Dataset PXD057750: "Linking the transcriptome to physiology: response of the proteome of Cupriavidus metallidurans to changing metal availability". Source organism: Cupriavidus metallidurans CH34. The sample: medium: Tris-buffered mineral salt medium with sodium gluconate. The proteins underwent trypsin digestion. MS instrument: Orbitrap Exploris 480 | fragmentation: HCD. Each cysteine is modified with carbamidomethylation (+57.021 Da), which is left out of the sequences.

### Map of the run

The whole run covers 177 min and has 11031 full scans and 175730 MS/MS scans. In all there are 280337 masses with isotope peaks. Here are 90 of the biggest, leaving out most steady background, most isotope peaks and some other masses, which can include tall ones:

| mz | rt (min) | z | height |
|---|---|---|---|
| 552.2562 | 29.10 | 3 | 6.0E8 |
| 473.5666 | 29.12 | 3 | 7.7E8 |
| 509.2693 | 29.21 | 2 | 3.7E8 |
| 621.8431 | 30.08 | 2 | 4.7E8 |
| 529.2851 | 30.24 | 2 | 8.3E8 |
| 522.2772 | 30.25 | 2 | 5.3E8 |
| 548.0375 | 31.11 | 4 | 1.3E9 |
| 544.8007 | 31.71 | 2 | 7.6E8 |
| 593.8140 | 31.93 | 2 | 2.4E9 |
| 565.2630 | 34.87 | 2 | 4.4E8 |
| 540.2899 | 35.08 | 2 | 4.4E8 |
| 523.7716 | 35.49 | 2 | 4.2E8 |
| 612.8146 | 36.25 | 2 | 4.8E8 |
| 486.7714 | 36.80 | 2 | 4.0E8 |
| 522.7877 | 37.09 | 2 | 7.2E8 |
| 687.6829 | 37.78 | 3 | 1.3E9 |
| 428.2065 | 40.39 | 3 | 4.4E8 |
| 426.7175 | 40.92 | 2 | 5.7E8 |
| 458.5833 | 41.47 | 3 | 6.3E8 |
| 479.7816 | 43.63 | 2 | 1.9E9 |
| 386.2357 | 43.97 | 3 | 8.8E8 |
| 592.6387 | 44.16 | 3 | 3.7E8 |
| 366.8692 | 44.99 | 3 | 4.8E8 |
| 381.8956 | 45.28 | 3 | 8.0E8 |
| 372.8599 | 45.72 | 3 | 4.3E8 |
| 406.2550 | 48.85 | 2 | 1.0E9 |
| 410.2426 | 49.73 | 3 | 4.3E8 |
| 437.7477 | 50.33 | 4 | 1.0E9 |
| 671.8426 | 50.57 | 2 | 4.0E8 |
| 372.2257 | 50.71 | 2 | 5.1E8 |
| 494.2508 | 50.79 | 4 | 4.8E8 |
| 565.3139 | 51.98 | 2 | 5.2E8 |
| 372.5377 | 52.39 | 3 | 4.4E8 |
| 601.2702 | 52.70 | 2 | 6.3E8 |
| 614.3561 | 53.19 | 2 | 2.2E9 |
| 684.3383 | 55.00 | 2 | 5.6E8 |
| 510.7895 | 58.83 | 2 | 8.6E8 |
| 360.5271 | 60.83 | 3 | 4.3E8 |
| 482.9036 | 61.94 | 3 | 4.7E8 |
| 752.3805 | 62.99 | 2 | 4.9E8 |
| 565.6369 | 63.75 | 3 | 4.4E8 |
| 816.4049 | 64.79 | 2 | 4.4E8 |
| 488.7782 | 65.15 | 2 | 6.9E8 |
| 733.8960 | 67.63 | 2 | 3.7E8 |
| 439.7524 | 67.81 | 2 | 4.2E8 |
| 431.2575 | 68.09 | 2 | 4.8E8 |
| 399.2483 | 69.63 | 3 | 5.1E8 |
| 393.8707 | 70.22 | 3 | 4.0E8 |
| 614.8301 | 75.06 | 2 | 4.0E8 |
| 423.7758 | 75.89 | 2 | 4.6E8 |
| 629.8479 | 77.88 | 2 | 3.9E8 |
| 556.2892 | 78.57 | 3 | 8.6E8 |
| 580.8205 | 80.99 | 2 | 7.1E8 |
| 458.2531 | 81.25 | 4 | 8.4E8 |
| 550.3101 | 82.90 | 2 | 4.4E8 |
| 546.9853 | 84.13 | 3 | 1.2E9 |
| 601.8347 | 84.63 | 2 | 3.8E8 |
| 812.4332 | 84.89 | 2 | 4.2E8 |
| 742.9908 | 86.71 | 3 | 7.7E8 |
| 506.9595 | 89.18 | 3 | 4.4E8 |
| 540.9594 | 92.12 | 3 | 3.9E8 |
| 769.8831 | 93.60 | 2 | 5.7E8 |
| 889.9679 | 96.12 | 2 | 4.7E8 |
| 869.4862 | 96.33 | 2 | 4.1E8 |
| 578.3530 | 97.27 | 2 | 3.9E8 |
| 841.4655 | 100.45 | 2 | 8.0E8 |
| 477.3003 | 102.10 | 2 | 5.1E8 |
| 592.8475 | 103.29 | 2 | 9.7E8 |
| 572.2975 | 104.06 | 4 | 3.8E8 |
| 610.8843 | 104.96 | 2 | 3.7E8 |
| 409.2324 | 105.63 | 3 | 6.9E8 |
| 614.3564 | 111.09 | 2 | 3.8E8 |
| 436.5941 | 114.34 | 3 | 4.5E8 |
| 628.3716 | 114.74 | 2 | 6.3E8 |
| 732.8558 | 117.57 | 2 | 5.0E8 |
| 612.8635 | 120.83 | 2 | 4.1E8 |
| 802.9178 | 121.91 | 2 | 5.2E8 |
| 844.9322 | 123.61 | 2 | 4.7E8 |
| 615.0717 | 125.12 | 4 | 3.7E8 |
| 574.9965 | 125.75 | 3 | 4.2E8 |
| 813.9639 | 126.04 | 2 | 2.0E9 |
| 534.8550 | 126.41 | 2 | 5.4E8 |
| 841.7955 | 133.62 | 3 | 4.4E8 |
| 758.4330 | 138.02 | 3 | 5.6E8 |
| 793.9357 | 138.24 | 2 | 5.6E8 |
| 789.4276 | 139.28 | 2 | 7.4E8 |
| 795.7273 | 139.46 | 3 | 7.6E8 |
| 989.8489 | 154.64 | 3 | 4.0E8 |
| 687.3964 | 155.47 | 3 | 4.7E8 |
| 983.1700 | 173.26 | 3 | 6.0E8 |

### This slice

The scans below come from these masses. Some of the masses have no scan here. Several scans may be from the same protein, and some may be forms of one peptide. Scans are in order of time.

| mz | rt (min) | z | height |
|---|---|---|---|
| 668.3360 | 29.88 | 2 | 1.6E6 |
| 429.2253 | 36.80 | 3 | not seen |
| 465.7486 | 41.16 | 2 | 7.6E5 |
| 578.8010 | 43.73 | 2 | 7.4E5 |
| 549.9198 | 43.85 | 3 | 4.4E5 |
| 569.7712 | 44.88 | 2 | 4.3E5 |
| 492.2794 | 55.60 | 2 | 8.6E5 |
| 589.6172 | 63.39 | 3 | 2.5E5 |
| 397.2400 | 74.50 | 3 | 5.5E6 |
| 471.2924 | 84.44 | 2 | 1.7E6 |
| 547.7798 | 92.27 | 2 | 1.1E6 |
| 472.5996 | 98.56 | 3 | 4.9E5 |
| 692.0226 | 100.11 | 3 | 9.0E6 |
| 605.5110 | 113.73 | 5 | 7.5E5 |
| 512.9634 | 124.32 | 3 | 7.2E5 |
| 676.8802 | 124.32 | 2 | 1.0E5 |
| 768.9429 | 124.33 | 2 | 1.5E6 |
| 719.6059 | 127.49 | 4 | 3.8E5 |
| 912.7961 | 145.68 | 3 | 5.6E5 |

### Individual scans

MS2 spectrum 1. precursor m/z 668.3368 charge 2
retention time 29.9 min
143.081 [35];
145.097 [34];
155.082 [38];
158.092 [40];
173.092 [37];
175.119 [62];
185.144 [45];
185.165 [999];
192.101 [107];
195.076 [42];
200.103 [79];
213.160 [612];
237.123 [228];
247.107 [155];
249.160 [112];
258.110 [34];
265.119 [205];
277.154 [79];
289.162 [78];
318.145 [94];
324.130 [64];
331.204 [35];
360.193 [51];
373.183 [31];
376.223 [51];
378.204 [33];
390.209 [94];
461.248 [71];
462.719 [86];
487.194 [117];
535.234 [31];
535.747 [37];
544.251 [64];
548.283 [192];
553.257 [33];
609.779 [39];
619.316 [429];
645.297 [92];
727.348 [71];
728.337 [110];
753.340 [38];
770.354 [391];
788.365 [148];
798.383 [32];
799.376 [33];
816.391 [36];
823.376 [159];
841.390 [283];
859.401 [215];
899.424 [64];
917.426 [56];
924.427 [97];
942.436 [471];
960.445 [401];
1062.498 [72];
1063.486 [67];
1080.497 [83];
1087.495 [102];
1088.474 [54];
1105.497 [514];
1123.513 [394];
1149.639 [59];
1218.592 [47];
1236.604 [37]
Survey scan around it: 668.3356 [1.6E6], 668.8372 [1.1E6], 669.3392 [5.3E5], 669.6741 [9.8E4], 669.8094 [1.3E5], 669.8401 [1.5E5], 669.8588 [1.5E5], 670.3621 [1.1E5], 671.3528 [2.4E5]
Labelled peaks: no ion series assigned
ID: unidentified

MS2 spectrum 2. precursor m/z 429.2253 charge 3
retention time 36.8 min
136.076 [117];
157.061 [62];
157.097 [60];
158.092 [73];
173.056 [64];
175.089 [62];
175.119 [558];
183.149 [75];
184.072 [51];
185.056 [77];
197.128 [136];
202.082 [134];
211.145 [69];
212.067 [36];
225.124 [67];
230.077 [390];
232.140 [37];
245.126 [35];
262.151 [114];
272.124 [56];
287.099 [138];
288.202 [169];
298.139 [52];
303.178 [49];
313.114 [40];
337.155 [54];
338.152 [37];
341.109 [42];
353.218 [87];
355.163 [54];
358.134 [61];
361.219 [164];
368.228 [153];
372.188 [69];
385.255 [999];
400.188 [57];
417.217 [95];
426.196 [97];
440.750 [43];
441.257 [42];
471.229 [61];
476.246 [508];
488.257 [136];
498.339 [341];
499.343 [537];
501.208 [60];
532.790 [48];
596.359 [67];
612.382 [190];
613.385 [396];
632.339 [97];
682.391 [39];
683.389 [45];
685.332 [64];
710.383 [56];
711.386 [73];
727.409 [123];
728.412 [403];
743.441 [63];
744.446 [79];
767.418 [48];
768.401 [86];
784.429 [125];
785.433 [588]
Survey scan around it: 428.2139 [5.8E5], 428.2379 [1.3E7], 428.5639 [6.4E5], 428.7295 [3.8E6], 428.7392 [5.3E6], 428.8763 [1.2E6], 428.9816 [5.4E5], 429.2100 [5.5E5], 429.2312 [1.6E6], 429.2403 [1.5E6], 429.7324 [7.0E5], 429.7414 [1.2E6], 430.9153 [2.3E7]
Labelled peaks: y1 (175.119), y2 (232.140), y3 (303.178), y4 (417.217), y5 (488.257), b4 (501.208), b6 (685.332), y1-NH3 (158.092), y5-NH3 (471.229), immonium Y (136.076)
ID: YEHAIALANAGR
Confidence: 0.80

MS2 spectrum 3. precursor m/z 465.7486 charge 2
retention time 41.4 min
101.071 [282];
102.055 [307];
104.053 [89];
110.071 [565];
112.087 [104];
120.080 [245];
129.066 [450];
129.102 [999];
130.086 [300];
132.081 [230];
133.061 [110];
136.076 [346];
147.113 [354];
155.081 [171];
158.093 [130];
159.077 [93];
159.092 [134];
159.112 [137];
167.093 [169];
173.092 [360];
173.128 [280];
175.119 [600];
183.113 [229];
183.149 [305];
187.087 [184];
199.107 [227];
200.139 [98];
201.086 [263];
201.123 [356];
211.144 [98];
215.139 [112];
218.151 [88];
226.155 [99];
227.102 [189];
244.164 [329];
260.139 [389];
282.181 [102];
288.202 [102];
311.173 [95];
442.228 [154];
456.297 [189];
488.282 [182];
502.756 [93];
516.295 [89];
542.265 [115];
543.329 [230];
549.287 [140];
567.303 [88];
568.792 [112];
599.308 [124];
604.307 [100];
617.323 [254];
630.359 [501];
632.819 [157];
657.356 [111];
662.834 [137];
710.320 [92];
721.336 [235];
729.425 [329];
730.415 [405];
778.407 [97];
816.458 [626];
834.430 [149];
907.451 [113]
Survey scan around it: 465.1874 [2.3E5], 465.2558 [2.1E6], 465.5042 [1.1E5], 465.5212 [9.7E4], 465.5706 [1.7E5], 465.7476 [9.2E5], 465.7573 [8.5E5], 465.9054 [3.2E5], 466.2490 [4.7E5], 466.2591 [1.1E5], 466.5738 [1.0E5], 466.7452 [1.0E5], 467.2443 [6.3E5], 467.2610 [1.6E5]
Labelled peaks: y1 (175.119), y4 (488.282), y5 (617.323), y6 (730.415), b2 (201.086), y1-NH3 (158.093), y5-H2O (599.308), a2 (173.092), immonium E (102.055), immonium R-NH3 (112.087)
ID: AELEALER
Confidence: 0.75

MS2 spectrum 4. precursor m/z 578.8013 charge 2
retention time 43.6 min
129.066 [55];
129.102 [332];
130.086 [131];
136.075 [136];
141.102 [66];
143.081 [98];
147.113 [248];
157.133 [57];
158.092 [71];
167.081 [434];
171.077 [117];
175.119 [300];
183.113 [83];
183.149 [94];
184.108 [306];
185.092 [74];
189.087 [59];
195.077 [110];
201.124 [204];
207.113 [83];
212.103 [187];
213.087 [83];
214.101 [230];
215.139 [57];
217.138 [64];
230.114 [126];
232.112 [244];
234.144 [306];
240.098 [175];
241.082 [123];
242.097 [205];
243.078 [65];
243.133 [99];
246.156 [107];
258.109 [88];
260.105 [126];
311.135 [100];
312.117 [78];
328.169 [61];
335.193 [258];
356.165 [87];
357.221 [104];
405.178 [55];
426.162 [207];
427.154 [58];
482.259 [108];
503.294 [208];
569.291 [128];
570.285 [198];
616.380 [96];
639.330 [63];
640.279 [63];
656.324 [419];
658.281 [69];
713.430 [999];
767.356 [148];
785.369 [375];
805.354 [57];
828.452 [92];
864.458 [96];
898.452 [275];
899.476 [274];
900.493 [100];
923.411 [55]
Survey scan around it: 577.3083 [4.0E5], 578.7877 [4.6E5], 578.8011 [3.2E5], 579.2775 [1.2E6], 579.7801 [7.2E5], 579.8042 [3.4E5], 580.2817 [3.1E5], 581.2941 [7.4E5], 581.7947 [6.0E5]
Labelled peaks: y1 (175.119), y4 (503.294), y5 (616.380), y6 (713.430), y6++ (357.221), y7 (828.452), b2 (258.109), y1-NH3 (158.092), b2-H2O (240.098), b2-NH3 (241.082), b3-H2O (311.135), b3-NH3 (312.117), b4-H2O (426.162), b4-NH3 (427.154), a2 (230.114), precursor-NH3++ (570.285)
ID: QEADPLTQVR
Confidence: 0.99
Likely interfering peptide: QMIESSFTSK (2+), giving y1 (147.113), y2 (234.144), b2 (260.105), y3 (335.193), y4 (482.259), y5 (569.291), y6 (656.324), y7 (785.369), y8 (898.452)

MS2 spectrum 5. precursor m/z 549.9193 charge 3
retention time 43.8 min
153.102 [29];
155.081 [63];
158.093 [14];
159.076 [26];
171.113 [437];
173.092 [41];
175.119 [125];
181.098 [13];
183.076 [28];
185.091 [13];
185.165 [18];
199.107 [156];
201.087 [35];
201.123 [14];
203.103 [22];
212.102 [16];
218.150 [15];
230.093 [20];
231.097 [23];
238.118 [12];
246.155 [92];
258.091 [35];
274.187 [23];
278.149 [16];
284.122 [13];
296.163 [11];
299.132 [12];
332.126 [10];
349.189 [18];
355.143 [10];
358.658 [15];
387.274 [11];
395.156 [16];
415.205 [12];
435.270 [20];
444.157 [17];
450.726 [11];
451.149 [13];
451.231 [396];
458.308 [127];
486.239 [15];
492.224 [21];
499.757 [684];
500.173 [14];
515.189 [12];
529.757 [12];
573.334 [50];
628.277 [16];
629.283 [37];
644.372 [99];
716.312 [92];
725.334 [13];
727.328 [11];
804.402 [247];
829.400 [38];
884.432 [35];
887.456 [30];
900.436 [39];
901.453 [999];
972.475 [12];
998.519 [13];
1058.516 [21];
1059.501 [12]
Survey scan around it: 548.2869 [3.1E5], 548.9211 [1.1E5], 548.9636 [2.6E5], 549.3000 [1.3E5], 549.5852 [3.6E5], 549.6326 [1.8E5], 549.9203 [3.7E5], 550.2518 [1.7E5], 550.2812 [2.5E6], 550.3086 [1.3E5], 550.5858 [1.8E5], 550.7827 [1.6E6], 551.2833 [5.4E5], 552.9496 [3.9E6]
Labelled peaks: y1 (175.119), y2 (246.155), y3++ (181.098), y4 (492.224), y5 (629.283), y6 (716.312), y6++ (358.658), y7 (829.400), y7++ (415.205), y8 (900.436), y8++ (450.726), y9++ (486.239), y10 (1058.516), y10++ (529.757), b2 (201.087), y1-NH3 (158.093), b2-H2O (183.076), b3-H2O (284.122), a2 (173.092), y8++ iso1 (451.231)
ID: EATESASAAISHMDAR as its M+1 isotope
Confidence: 0.90

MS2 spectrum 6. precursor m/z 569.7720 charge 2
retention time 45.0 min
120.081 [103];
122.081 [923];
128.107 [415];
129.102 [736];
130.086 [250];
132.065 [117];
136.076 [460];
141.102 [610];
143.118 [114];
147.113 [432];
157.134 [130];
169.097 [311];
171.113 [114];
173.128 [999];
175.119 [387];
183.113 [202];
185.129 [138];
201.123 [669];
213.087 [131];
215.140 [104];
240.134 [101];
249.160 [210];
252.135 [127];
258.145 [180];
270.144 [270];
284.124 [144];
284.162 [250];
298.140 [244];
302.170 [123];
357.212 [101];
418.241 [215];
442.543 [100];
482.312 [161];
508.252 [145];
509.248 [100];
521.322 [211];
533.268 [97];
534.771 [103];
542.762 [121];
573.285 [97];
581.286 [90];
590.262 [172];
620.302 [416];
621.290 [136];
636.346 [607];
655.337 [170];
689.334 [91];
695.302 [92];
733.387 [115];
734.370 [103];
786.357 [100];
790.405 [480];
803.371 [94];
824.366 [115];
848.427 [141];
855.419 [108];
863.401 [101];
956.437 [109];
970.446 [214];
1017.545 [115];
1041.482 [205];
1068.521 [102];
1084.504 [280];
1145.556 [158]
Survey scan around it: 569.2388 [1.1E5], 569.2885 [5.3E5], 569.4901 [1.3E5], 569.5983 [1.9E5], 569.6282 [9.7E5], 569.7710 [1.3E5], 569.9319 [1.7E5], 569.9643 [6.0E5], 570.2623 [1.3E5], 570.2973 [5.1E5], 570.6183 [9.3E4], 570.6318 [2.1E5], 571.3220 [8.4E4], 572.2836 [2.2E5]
Labelled peaks: y1 (147.113), y5 (655.337), y7 (855.419), y8 (970.446), y9 (1041.482), b2 (169.097), b3 (284.124), y1-H2O (129.102), y1-NH3 (130.086), y2-H2O (258.145), a2 (141.102)
ID: PADEAHLEEK
Confidence: 0.99

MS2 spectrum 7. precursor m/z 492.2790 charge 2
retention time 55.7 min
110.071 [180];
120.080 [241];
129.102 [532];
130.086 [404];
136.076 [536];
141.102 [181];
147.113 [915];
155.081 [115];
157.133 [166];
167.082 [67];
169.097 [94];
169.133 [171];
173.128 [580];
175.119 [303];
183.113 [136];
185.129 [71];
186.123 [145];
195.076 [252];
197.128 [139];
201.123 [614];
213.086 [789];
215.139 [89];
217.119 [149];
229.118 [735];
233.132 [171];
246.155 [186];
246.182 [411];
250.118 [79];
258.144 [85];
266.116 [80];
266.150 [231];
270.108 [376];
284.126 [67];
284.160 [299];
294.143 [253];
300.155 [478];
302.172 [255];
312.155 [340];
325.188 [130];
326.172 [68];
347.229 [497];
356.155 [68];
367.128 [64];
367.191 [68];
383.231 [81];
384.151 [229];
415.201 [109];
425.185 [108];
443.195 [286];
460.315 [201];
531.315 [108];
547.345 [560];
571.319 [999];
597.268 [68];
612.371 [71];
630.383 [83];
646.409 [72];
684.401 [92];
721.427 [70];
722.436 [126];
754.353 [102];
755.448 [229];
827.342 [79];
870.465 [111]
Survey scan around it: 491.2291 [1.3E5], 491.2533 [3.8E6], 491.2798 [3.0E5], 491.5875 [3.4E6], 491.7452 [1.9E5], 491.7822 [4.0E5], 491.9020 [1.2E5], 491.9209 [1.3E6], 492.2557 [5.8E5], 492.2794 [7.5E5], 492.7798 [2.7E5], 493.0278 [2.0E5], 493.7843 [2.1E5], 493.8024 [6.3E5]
Labelled peaks: y1 (175.119), y2 (246.155), y5 (571.319), y6 (684.401), y8 (870.465), b2 (229.118), b3 (300.155), a2 (201.123), internal PVE (326.172)
ID: LDALPVEAR
Confidence: 0.99

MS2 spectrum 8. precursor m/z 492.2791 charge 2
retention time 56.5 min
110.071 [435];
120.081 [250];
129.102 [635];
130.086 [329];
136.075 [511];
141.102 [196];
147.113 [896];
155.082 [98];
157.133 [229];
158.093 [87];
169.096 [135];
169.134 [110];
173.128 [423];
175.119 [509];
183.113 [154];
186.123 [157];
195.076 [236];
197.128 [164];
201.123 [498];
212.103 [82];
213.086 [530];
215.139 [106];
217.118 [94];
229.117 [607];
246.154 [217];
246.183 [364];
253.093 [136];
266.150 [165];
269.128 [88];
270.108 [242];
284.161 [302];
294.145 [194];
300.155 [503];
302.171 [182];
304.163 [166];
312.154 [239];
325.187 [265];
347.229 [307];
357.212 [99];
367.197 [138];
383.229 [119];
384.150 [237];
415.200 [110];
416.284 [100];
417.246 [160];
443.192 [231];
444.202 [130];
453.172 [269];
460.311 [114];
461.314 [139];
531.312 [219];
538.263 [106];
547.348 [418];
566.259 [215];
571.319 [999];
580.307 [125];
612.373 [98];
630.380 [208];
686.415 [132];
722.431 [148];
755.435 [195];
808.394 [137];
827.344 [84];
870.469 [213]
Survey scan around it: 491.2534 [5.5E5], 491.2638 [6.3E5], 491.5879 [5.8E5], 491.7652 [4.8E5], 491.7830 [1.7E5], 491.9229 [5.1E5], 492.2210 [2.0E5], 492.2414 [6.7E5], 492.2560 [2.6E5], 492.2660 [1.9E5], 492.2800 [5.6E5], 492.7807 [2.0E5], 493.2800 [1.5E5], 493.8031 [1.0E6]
The same precursor as scan 7. The peaks in common include scan 7's b2, b3, y1, y2, y5 and y8.
Labelled peaks: y1 (175.119), y2 (246.154), y5 (571.319), y7 (755.435), y8 (870.469), b2 (229.117), b3 (300.155), y1-NH3 (158.093), a2 (201.123)
ID: LDALPVEAR
Confidence: 0.99

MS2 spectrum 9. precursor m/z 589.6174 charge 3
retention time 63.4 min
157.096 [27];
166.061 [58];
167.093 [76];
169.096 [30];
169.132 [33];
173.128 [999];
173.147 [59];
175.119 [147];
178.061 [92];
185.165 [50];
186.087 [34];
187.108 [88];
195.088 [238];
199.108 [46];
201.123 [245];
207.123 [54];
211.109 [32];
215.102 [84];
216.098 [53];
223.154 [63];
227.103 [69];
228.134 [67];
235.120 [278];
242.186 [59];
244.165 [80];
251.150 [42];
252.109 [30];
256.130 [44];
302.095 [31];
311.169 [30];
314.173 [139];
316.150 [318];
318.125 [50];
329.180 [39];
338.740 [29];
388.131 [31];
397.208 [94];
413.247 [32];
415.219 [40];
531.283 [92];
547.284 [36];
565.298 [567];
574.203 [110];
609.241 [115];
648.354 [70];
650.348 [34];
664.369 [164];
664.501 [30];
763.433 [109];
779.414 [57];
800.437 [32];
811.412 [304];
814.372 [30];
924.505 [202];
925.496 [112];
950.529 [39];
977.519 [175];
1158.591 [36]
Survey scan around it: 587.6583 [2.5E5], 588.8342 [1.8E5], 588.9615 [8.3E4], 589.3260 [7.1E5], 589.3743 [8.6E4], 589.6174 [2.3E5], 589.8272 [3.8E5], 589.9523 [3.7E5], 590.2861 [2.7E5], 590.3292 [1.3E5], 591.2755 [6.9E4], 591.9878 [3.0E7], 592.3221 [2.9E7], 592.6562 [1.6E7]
Labelled peaks: y1 (175.119), y5 (648.354), y6 (811.412), y7 (924.505), y8++ (531.283), y9 (1158.591), b2 (195.088), b3 (252.109), b7 (609.241), y2-NH3 (318.125), y6-H2O++ (397.208), a2 (167.093)
ID: GHGGNADPHLYSLLCR
Confidence: 0.99
Likely interfering peptide: TVDVVVPASYK (2+), giving b2 (201.123), b3 (316.150), b4 (415.219), y5 (565.298), y6 (664.369), y7 (763.433)

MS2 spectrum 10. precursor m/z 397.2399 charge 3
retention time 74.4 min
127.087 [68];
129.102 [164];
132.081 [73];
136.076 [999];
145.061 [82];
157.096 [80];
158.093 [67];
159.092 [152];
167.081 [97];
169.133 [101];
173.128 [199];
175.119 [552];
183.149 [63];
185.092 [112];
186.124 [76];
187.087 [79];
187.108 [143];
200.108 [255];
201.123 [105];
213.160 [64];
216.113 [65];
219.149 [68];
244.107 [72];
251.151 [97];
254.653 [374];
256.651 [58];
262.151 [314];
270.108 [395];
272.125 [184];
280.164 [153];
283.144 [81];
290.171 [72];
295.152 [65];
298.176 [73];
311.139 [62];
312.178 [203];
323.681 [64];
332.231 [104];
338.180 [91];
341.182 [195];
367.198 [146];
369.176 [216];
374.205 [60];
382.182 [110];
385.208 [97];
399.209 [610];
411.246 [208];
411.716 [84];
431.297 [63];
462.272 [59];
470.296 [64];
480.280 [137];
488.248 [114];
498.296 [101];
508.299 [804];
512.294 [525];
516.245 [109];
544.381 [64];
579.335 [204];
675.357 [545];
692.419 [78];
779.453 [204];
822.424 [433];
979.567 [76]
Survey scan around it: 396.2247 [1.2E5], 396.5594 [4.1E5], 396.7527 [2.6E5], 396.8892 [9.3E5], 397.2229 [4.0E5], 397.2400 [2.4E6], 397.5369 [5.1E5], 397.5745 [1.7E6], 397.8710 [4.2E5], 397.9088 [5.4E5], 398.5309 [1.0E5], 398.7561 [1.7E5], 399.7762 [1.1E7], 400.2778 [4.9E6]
Labelled peaks: y1 (175.119), y2 (312.178), y3 (411.246), y4 (508.299), y4++ (254.653), y5 (579.335), y5++ (290.171), y6 (692.419), y9 (979.567), b3 (298.176), b5 (498.296), y1-NH3 (158.093), y2-NH3 (295.152), b3-H2O (280.164), b5-H2O (480.280), a2 (183.149), a5 (470.296), internal PSLS (385.208)
ID: LPSLSLAPVHR
Confidence: 0.99

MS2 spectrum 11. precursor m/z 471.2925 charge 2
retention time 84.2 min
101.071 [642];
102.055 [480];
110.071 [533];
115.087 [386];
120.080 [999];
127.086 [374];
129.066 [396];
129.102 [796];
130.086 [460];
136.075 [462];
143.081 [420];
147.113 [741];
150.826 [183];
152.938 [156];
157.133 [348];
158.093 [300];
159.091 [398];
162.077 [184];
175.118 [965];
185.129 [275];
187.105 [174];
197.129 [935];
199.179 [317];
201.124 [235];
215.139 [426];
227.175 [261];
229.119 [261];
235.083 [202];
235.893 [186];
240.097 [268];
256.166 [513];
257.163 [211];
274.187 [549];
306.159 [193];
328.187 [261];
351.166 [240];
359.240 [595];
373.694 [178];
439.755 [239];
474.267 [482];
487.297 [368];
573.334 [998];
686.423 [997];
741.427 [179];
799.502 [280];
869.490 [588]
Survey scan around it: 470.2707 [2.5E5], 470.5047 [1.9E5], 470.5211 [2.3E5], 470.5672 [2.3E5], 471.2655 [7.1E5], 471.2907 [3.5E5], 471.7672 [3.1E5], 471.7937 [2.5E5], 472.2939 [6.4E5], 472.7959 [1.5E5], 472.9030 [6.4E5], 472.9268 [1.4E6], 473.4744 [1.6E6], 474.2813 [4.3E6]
Labelled peaks: y1 (175.118), y3 (359.240), y4 (474.267), y5 (573.334), y6 (686.423), y7 (799.502), b2 (143.081), b3 (256.166), y1-NH3 (158.093), a2 (115.087), internal LVD (328.187)
ID: AALLVDLAR
Confidence: 0.99

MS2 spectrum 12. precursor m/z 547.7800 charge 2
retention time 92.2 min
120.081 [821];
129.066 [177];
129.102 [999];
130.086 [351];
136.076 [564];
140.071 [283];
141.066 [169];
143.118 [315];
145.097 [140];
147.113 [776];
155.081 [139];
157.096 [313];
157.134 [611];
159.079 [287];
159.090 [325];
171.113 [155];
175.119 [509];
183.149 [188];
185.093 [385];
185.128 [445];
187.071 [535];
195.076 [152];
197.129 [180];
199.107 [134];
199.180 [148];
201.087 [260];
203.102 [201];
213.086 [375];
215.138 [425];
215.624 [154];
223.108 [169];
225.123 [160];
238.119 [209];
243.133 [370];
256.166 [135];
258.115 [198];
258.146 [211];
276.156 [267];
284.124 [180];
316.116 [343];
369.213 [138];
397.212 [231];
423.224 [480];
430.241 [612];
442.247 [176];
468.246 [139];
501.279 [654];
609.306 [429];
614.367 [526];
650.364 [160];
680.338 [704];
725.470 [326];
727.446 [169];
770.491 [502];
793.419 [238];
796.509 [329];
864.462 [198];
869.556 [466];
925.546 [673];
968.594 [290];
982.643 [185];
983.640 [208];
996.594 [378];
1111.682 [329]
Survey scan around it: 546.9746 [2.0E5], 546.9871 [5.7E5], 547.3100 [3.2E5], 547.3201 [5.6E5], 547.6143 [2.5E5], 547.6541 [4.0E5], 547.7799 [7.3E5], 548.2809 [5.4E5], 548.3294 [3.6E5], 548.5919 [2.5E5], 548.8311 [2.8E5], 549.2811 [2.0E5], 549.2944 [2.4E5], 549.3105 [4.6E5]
Labelled peaks: y1 (147.113), y2 (276.156), y3 (423.224), y4 (609.306), y5 (680.338), y6 (793.419), y6++ (397.212), y7 (864.462), y1-H2O (129.102), y1-NH3 (130.086), y2-H2O (258.146), b2-H2O (213.086), b3-H2O (284.124), b5-H2O (468.246), a2 (203.102), internal ALA (256.166), internal ALAW (442.247), immonium F (120.081), immonium W (159.090)
ID: ETALAWFEK
Confidence: 0.99

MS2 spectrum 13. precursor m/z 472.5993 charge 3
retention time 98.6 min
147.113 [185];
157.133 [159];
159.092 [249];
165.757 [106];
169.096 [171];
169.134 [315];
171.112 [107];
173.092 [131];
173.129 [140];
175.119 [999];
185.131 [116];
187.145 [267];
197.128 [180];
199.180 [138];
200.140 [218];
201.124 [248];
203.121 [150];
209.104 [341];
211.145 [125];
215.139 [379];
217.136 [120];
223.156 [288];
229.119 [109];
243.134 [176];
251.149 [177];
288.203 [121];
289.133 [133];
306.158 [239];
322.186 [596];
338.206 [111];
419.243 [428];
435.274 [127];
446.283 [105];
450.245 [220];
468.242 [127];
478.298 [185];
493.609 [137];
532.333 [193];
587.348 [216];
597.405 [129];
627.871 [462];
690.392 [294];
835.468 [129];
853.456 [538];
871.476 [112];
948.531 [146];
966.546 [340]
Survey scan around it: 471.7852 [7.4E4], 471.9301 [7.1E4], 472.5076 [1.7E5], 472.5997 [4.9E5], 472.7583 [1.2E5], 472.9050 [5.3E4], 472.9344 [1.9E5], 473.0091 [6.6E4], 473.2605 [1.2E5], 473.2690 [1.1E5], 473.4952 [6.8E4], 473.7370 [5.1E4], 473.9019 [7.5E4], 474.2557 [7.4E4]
Labelled peaks: y1 (175.119), y2 (306.158), y3 (419.243), y4 (532.333), y6 (690.392), y7 (853.456), y8 (966.546), b5 (450.245), y2-NH3 (289.133), y8-H2O (948.531), internal LAH (322.186), internal LAHI (435.274)
ID: GALAHIYGTLLMR
Confidence: 0.99

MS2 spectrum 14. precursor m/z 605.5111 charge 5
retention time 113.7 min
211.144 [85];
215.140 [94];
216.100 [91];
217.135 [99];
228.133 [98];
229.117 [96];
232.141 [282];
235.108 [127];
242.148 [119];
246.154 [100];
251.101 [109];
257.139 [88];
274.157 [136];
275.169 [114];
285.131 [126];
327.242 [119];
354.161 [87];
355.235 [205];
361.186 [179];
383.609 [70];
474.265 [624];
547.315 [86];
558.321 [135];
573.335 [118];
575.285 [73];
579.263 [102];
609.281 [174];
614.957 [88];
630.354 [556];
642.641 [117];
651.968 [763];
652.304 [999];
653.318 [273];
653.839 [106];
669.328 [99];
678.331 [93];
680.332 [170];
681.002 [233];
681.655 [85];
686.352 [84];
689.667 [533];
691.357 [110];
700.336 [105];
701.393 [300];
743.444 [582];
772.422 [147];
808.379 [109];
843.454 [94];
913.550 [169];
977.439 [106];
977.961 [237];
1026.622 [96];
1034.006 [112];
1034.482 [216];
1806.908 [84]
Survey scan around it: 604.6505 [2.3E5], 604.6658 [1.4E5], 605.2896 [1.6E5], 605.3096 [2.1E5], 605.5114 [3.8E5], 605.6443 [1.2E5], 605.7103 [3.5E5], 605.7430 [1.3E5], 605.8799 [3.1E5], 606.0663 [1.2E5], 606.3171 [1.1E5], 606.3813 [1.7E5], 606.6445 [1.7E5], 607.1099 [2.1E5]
Labelled peaks: no ion series assigned
ID: unidentified

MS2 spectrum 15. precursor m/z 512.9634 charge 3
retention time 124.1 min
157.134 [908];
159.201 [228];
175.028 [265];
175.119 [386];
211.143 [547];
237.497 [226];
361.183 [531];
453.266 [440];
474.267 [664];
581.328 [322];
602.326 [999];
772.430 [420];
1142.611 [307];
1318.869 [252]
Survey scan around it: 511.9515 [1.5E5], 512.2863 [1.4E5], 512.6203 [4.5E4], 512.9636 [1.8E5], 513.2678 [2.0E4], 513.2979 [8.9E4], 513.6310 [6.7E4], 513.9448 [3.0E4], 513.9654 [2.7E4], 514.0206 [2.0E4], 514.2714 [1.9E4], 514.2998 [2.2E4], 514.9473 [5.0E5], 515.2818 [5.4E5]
Labelled peaks: y1 (175.119), y3 (361.183), y4 (474.267), y5 (602.326), y7 (772.430), y10 (1142.611), a2 (157.134), internal LP (211.143), internal PLLEQ (581.328)
ID: ALPLLEQAVQLGER
Confidence: 0.90

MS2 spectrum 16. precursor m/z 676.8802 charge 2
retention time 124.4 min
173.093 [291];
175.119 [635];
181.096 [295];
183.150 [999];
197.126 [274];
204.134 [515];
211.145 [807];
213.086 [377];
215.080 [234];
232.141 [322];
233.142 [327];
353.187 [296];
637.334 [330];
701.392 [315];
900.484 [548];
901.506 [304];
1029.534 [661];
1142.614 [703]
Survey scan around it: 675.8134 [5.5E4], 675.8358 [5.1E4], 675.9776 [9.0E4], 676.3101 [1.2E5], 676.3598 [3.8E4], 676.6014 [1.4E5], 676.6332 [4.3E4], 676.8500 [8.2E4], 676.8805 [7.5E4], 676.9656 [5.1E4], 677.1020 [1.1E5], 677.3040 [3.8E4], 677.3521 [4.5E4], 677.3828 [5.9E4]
Labelled peaks: y1 (175.119), y6 (701.392), y8 (900.484), y9 (1029.534), y10 (1142.614), b2 (211.145), a2 (183.150)
ID: PLLEQAVQLGER
Confidence: 0.90

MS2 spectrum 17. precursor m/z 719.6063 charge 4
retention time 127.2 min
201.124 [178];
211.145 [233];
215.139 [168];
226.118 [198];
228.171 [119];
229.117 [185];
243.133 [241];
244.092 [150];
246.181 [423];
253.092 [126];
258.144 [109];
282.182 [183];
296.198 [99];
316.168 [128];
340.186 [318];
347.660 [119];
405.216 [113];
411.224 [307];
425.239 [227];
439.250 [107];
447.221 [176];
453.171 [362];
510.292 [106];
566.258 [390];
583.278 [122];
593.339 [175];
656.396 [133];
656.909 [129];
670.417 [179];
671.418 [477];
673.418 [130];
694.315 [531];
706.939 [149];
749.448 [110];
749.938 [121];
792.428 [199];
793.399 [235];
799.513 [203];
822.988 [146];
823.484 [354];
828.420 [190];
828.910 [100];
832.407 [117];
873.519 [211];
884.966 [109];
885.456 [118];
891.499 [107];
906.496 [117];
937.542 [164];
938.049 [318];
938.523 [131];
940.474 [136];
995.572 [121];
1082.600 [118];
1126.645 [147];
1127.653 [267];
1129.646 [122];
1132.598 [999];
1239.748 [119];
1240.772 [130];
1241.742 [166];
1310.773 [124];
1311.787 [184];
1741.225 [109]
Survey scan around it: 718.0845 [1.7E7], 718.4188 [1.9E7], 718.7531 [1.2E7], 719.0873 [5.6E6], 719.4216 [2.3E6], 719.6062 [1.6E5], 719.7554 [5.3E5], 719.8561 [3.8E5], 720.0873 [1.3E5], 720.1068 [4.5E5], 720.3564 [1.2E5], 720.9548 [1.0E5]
Labelled peaks: y5 (593.339), y8 (906.496), y10 (1132.598), y14++ (828.420), b2 (253.092), b4 (453.171), b5 (566.258), b6 (694.315), b6++ (347.660), y16-NH3++ (940.474), internal PEVV (425.239)
ID: HDEALQVADQLWEAHPEVVDYAALR
Confidence: 0.90

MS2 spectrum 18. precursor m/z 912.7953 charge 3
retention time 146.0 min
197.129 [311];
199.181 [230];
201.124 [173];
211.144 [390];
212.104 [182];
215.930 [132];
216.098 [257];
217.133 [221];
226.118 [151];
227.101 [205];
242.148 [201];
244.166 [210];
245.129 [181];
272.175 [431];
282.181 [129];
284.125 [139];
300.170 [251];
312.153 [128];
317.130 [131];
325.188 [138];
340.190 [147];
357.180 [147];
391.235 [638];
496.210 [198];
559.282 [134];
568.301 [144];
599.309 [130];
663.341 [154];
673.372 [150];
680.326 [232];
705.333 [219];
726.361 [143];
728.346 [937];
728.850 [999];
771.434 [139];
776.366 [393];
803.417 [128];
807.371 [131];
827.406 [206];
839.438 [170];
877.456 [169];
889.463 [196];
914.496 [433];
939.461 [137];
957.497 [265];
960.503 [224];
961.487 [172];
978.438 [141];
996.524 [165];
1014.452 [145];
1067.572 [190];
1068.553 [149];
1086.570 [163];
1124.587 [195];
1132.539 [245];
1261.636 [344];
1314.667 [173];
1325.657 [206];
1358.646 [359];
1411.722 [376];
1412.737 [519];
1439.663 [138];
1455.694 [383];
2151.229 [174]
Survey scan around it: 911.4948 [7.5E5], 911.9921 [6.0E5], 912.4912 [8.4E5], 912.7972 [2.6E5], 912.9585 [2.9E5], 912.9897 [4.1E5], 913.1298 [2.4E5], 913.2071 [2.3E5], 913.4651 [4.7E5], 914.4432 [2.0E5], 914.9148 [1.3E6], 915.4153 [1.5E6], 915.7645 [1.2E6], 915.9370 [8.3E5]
Labelled peaks: y6 (705.333), y7 (776.366), y8 (889.463), y9 (960.503), y11 (1132.539), y13 (1358.646), y14 (1455.694), y14++ (728.346), b7 (726.361), b8 (839.438), b10 (1067.572), internal PEG (284.125), y14++ iso1 (728.850)
ID: IALDSPELLDLTPPEGDALAAMQAER
Confidence: 0.90

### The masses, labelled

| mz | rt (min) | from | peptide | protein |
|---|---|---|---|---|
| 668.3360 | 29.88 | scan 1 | unknown | - |
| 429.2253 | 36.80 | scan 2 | YEHAIALANAGR (uncertain) | Tetratricopeptide repeat protein (Q1LHL7), if the peptide is right |
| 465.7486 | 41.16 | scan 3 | AELEALER (uncertain) | Tetratricopeptide repeat protein (Q1LHL7), if the peptide is right |
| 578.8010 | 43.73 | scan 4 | QEADPLTQVR | Tetratricopeptide repeat protein (Q1LHL7) |
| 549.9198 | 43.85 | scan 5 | EATESASAAISHMDAR as its M+1 isotope | Tetratricopeptide repeat protein (Q1LHL7) |
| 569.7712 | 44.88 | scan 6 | PADEAHLEEK | Tetratricopeptide repeat protein (Q1LHL7) |
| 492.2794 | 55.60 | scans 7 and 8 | LDALPVEAR | Tetratricopeptide repeat protein (Q1LHL7) |
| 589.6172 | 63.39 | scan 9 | GHGGNADPHLYSLLCR | Tetratricopeptide repeat protein (Q1LHL7) |
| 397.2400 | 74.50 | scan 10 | LPSLSLAPVHR | Tetratricopeptide repeat protein (Q1LHL7) |
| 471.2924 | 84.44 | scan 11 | AALLVDLAR | Tetratricopeptide repeat protein (Q1LHL7) |
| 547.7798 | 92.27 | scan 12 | ETALAWFEK | Tetratricopeptide repeat protein (Q1LHL7) |
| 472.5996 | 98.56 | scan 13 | GALAHIYGTLLMR | Tetratricopeptide repeat protein (Q1LHL7) |
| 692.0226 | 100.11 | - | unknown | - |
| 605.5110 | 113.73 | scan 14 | unknown | - |
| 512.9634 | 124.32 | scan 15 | ALPLLEQAVQLGER | Tetratricopeptide repeat protein (Q1LHL7) |
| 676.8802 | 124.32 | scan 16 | PLLEQAVQLGER | Tetratricopeptide repeat protein (Q1LHL7) |
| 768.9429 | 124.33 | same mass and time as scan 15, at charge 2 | ALPLLEQAVQLGER | Tetratricopeptide repeat protein (Q1LHL7) |
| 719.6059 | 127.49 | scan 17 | HDEALQVADQLWEAHPEVVDYAALR | Tetratricopeptide repeat protein (Q1LHL7) |
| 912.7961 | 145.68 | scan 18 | IALDSPELLDLTPPEGDALAAMQAER | Tetratricopeptide repeat protein (Q1LHL7) |

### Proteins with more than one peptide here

- Scans 4, 5, 6, 7, 8, 9, 10, 11, 12, 13, 15, 16, 17 and 18: 13 peptides of Tetratricopeptide repeat protein (Rmet_3487, Q1LHL7). These scans cover residues 18-42, 66-76, 81-93, 185-210, 247-256, 343-358, 365-374, 445-469, 538-551, 564-572 and 609-617 of its 651 residues. Scans 2 and 3 may belong here too.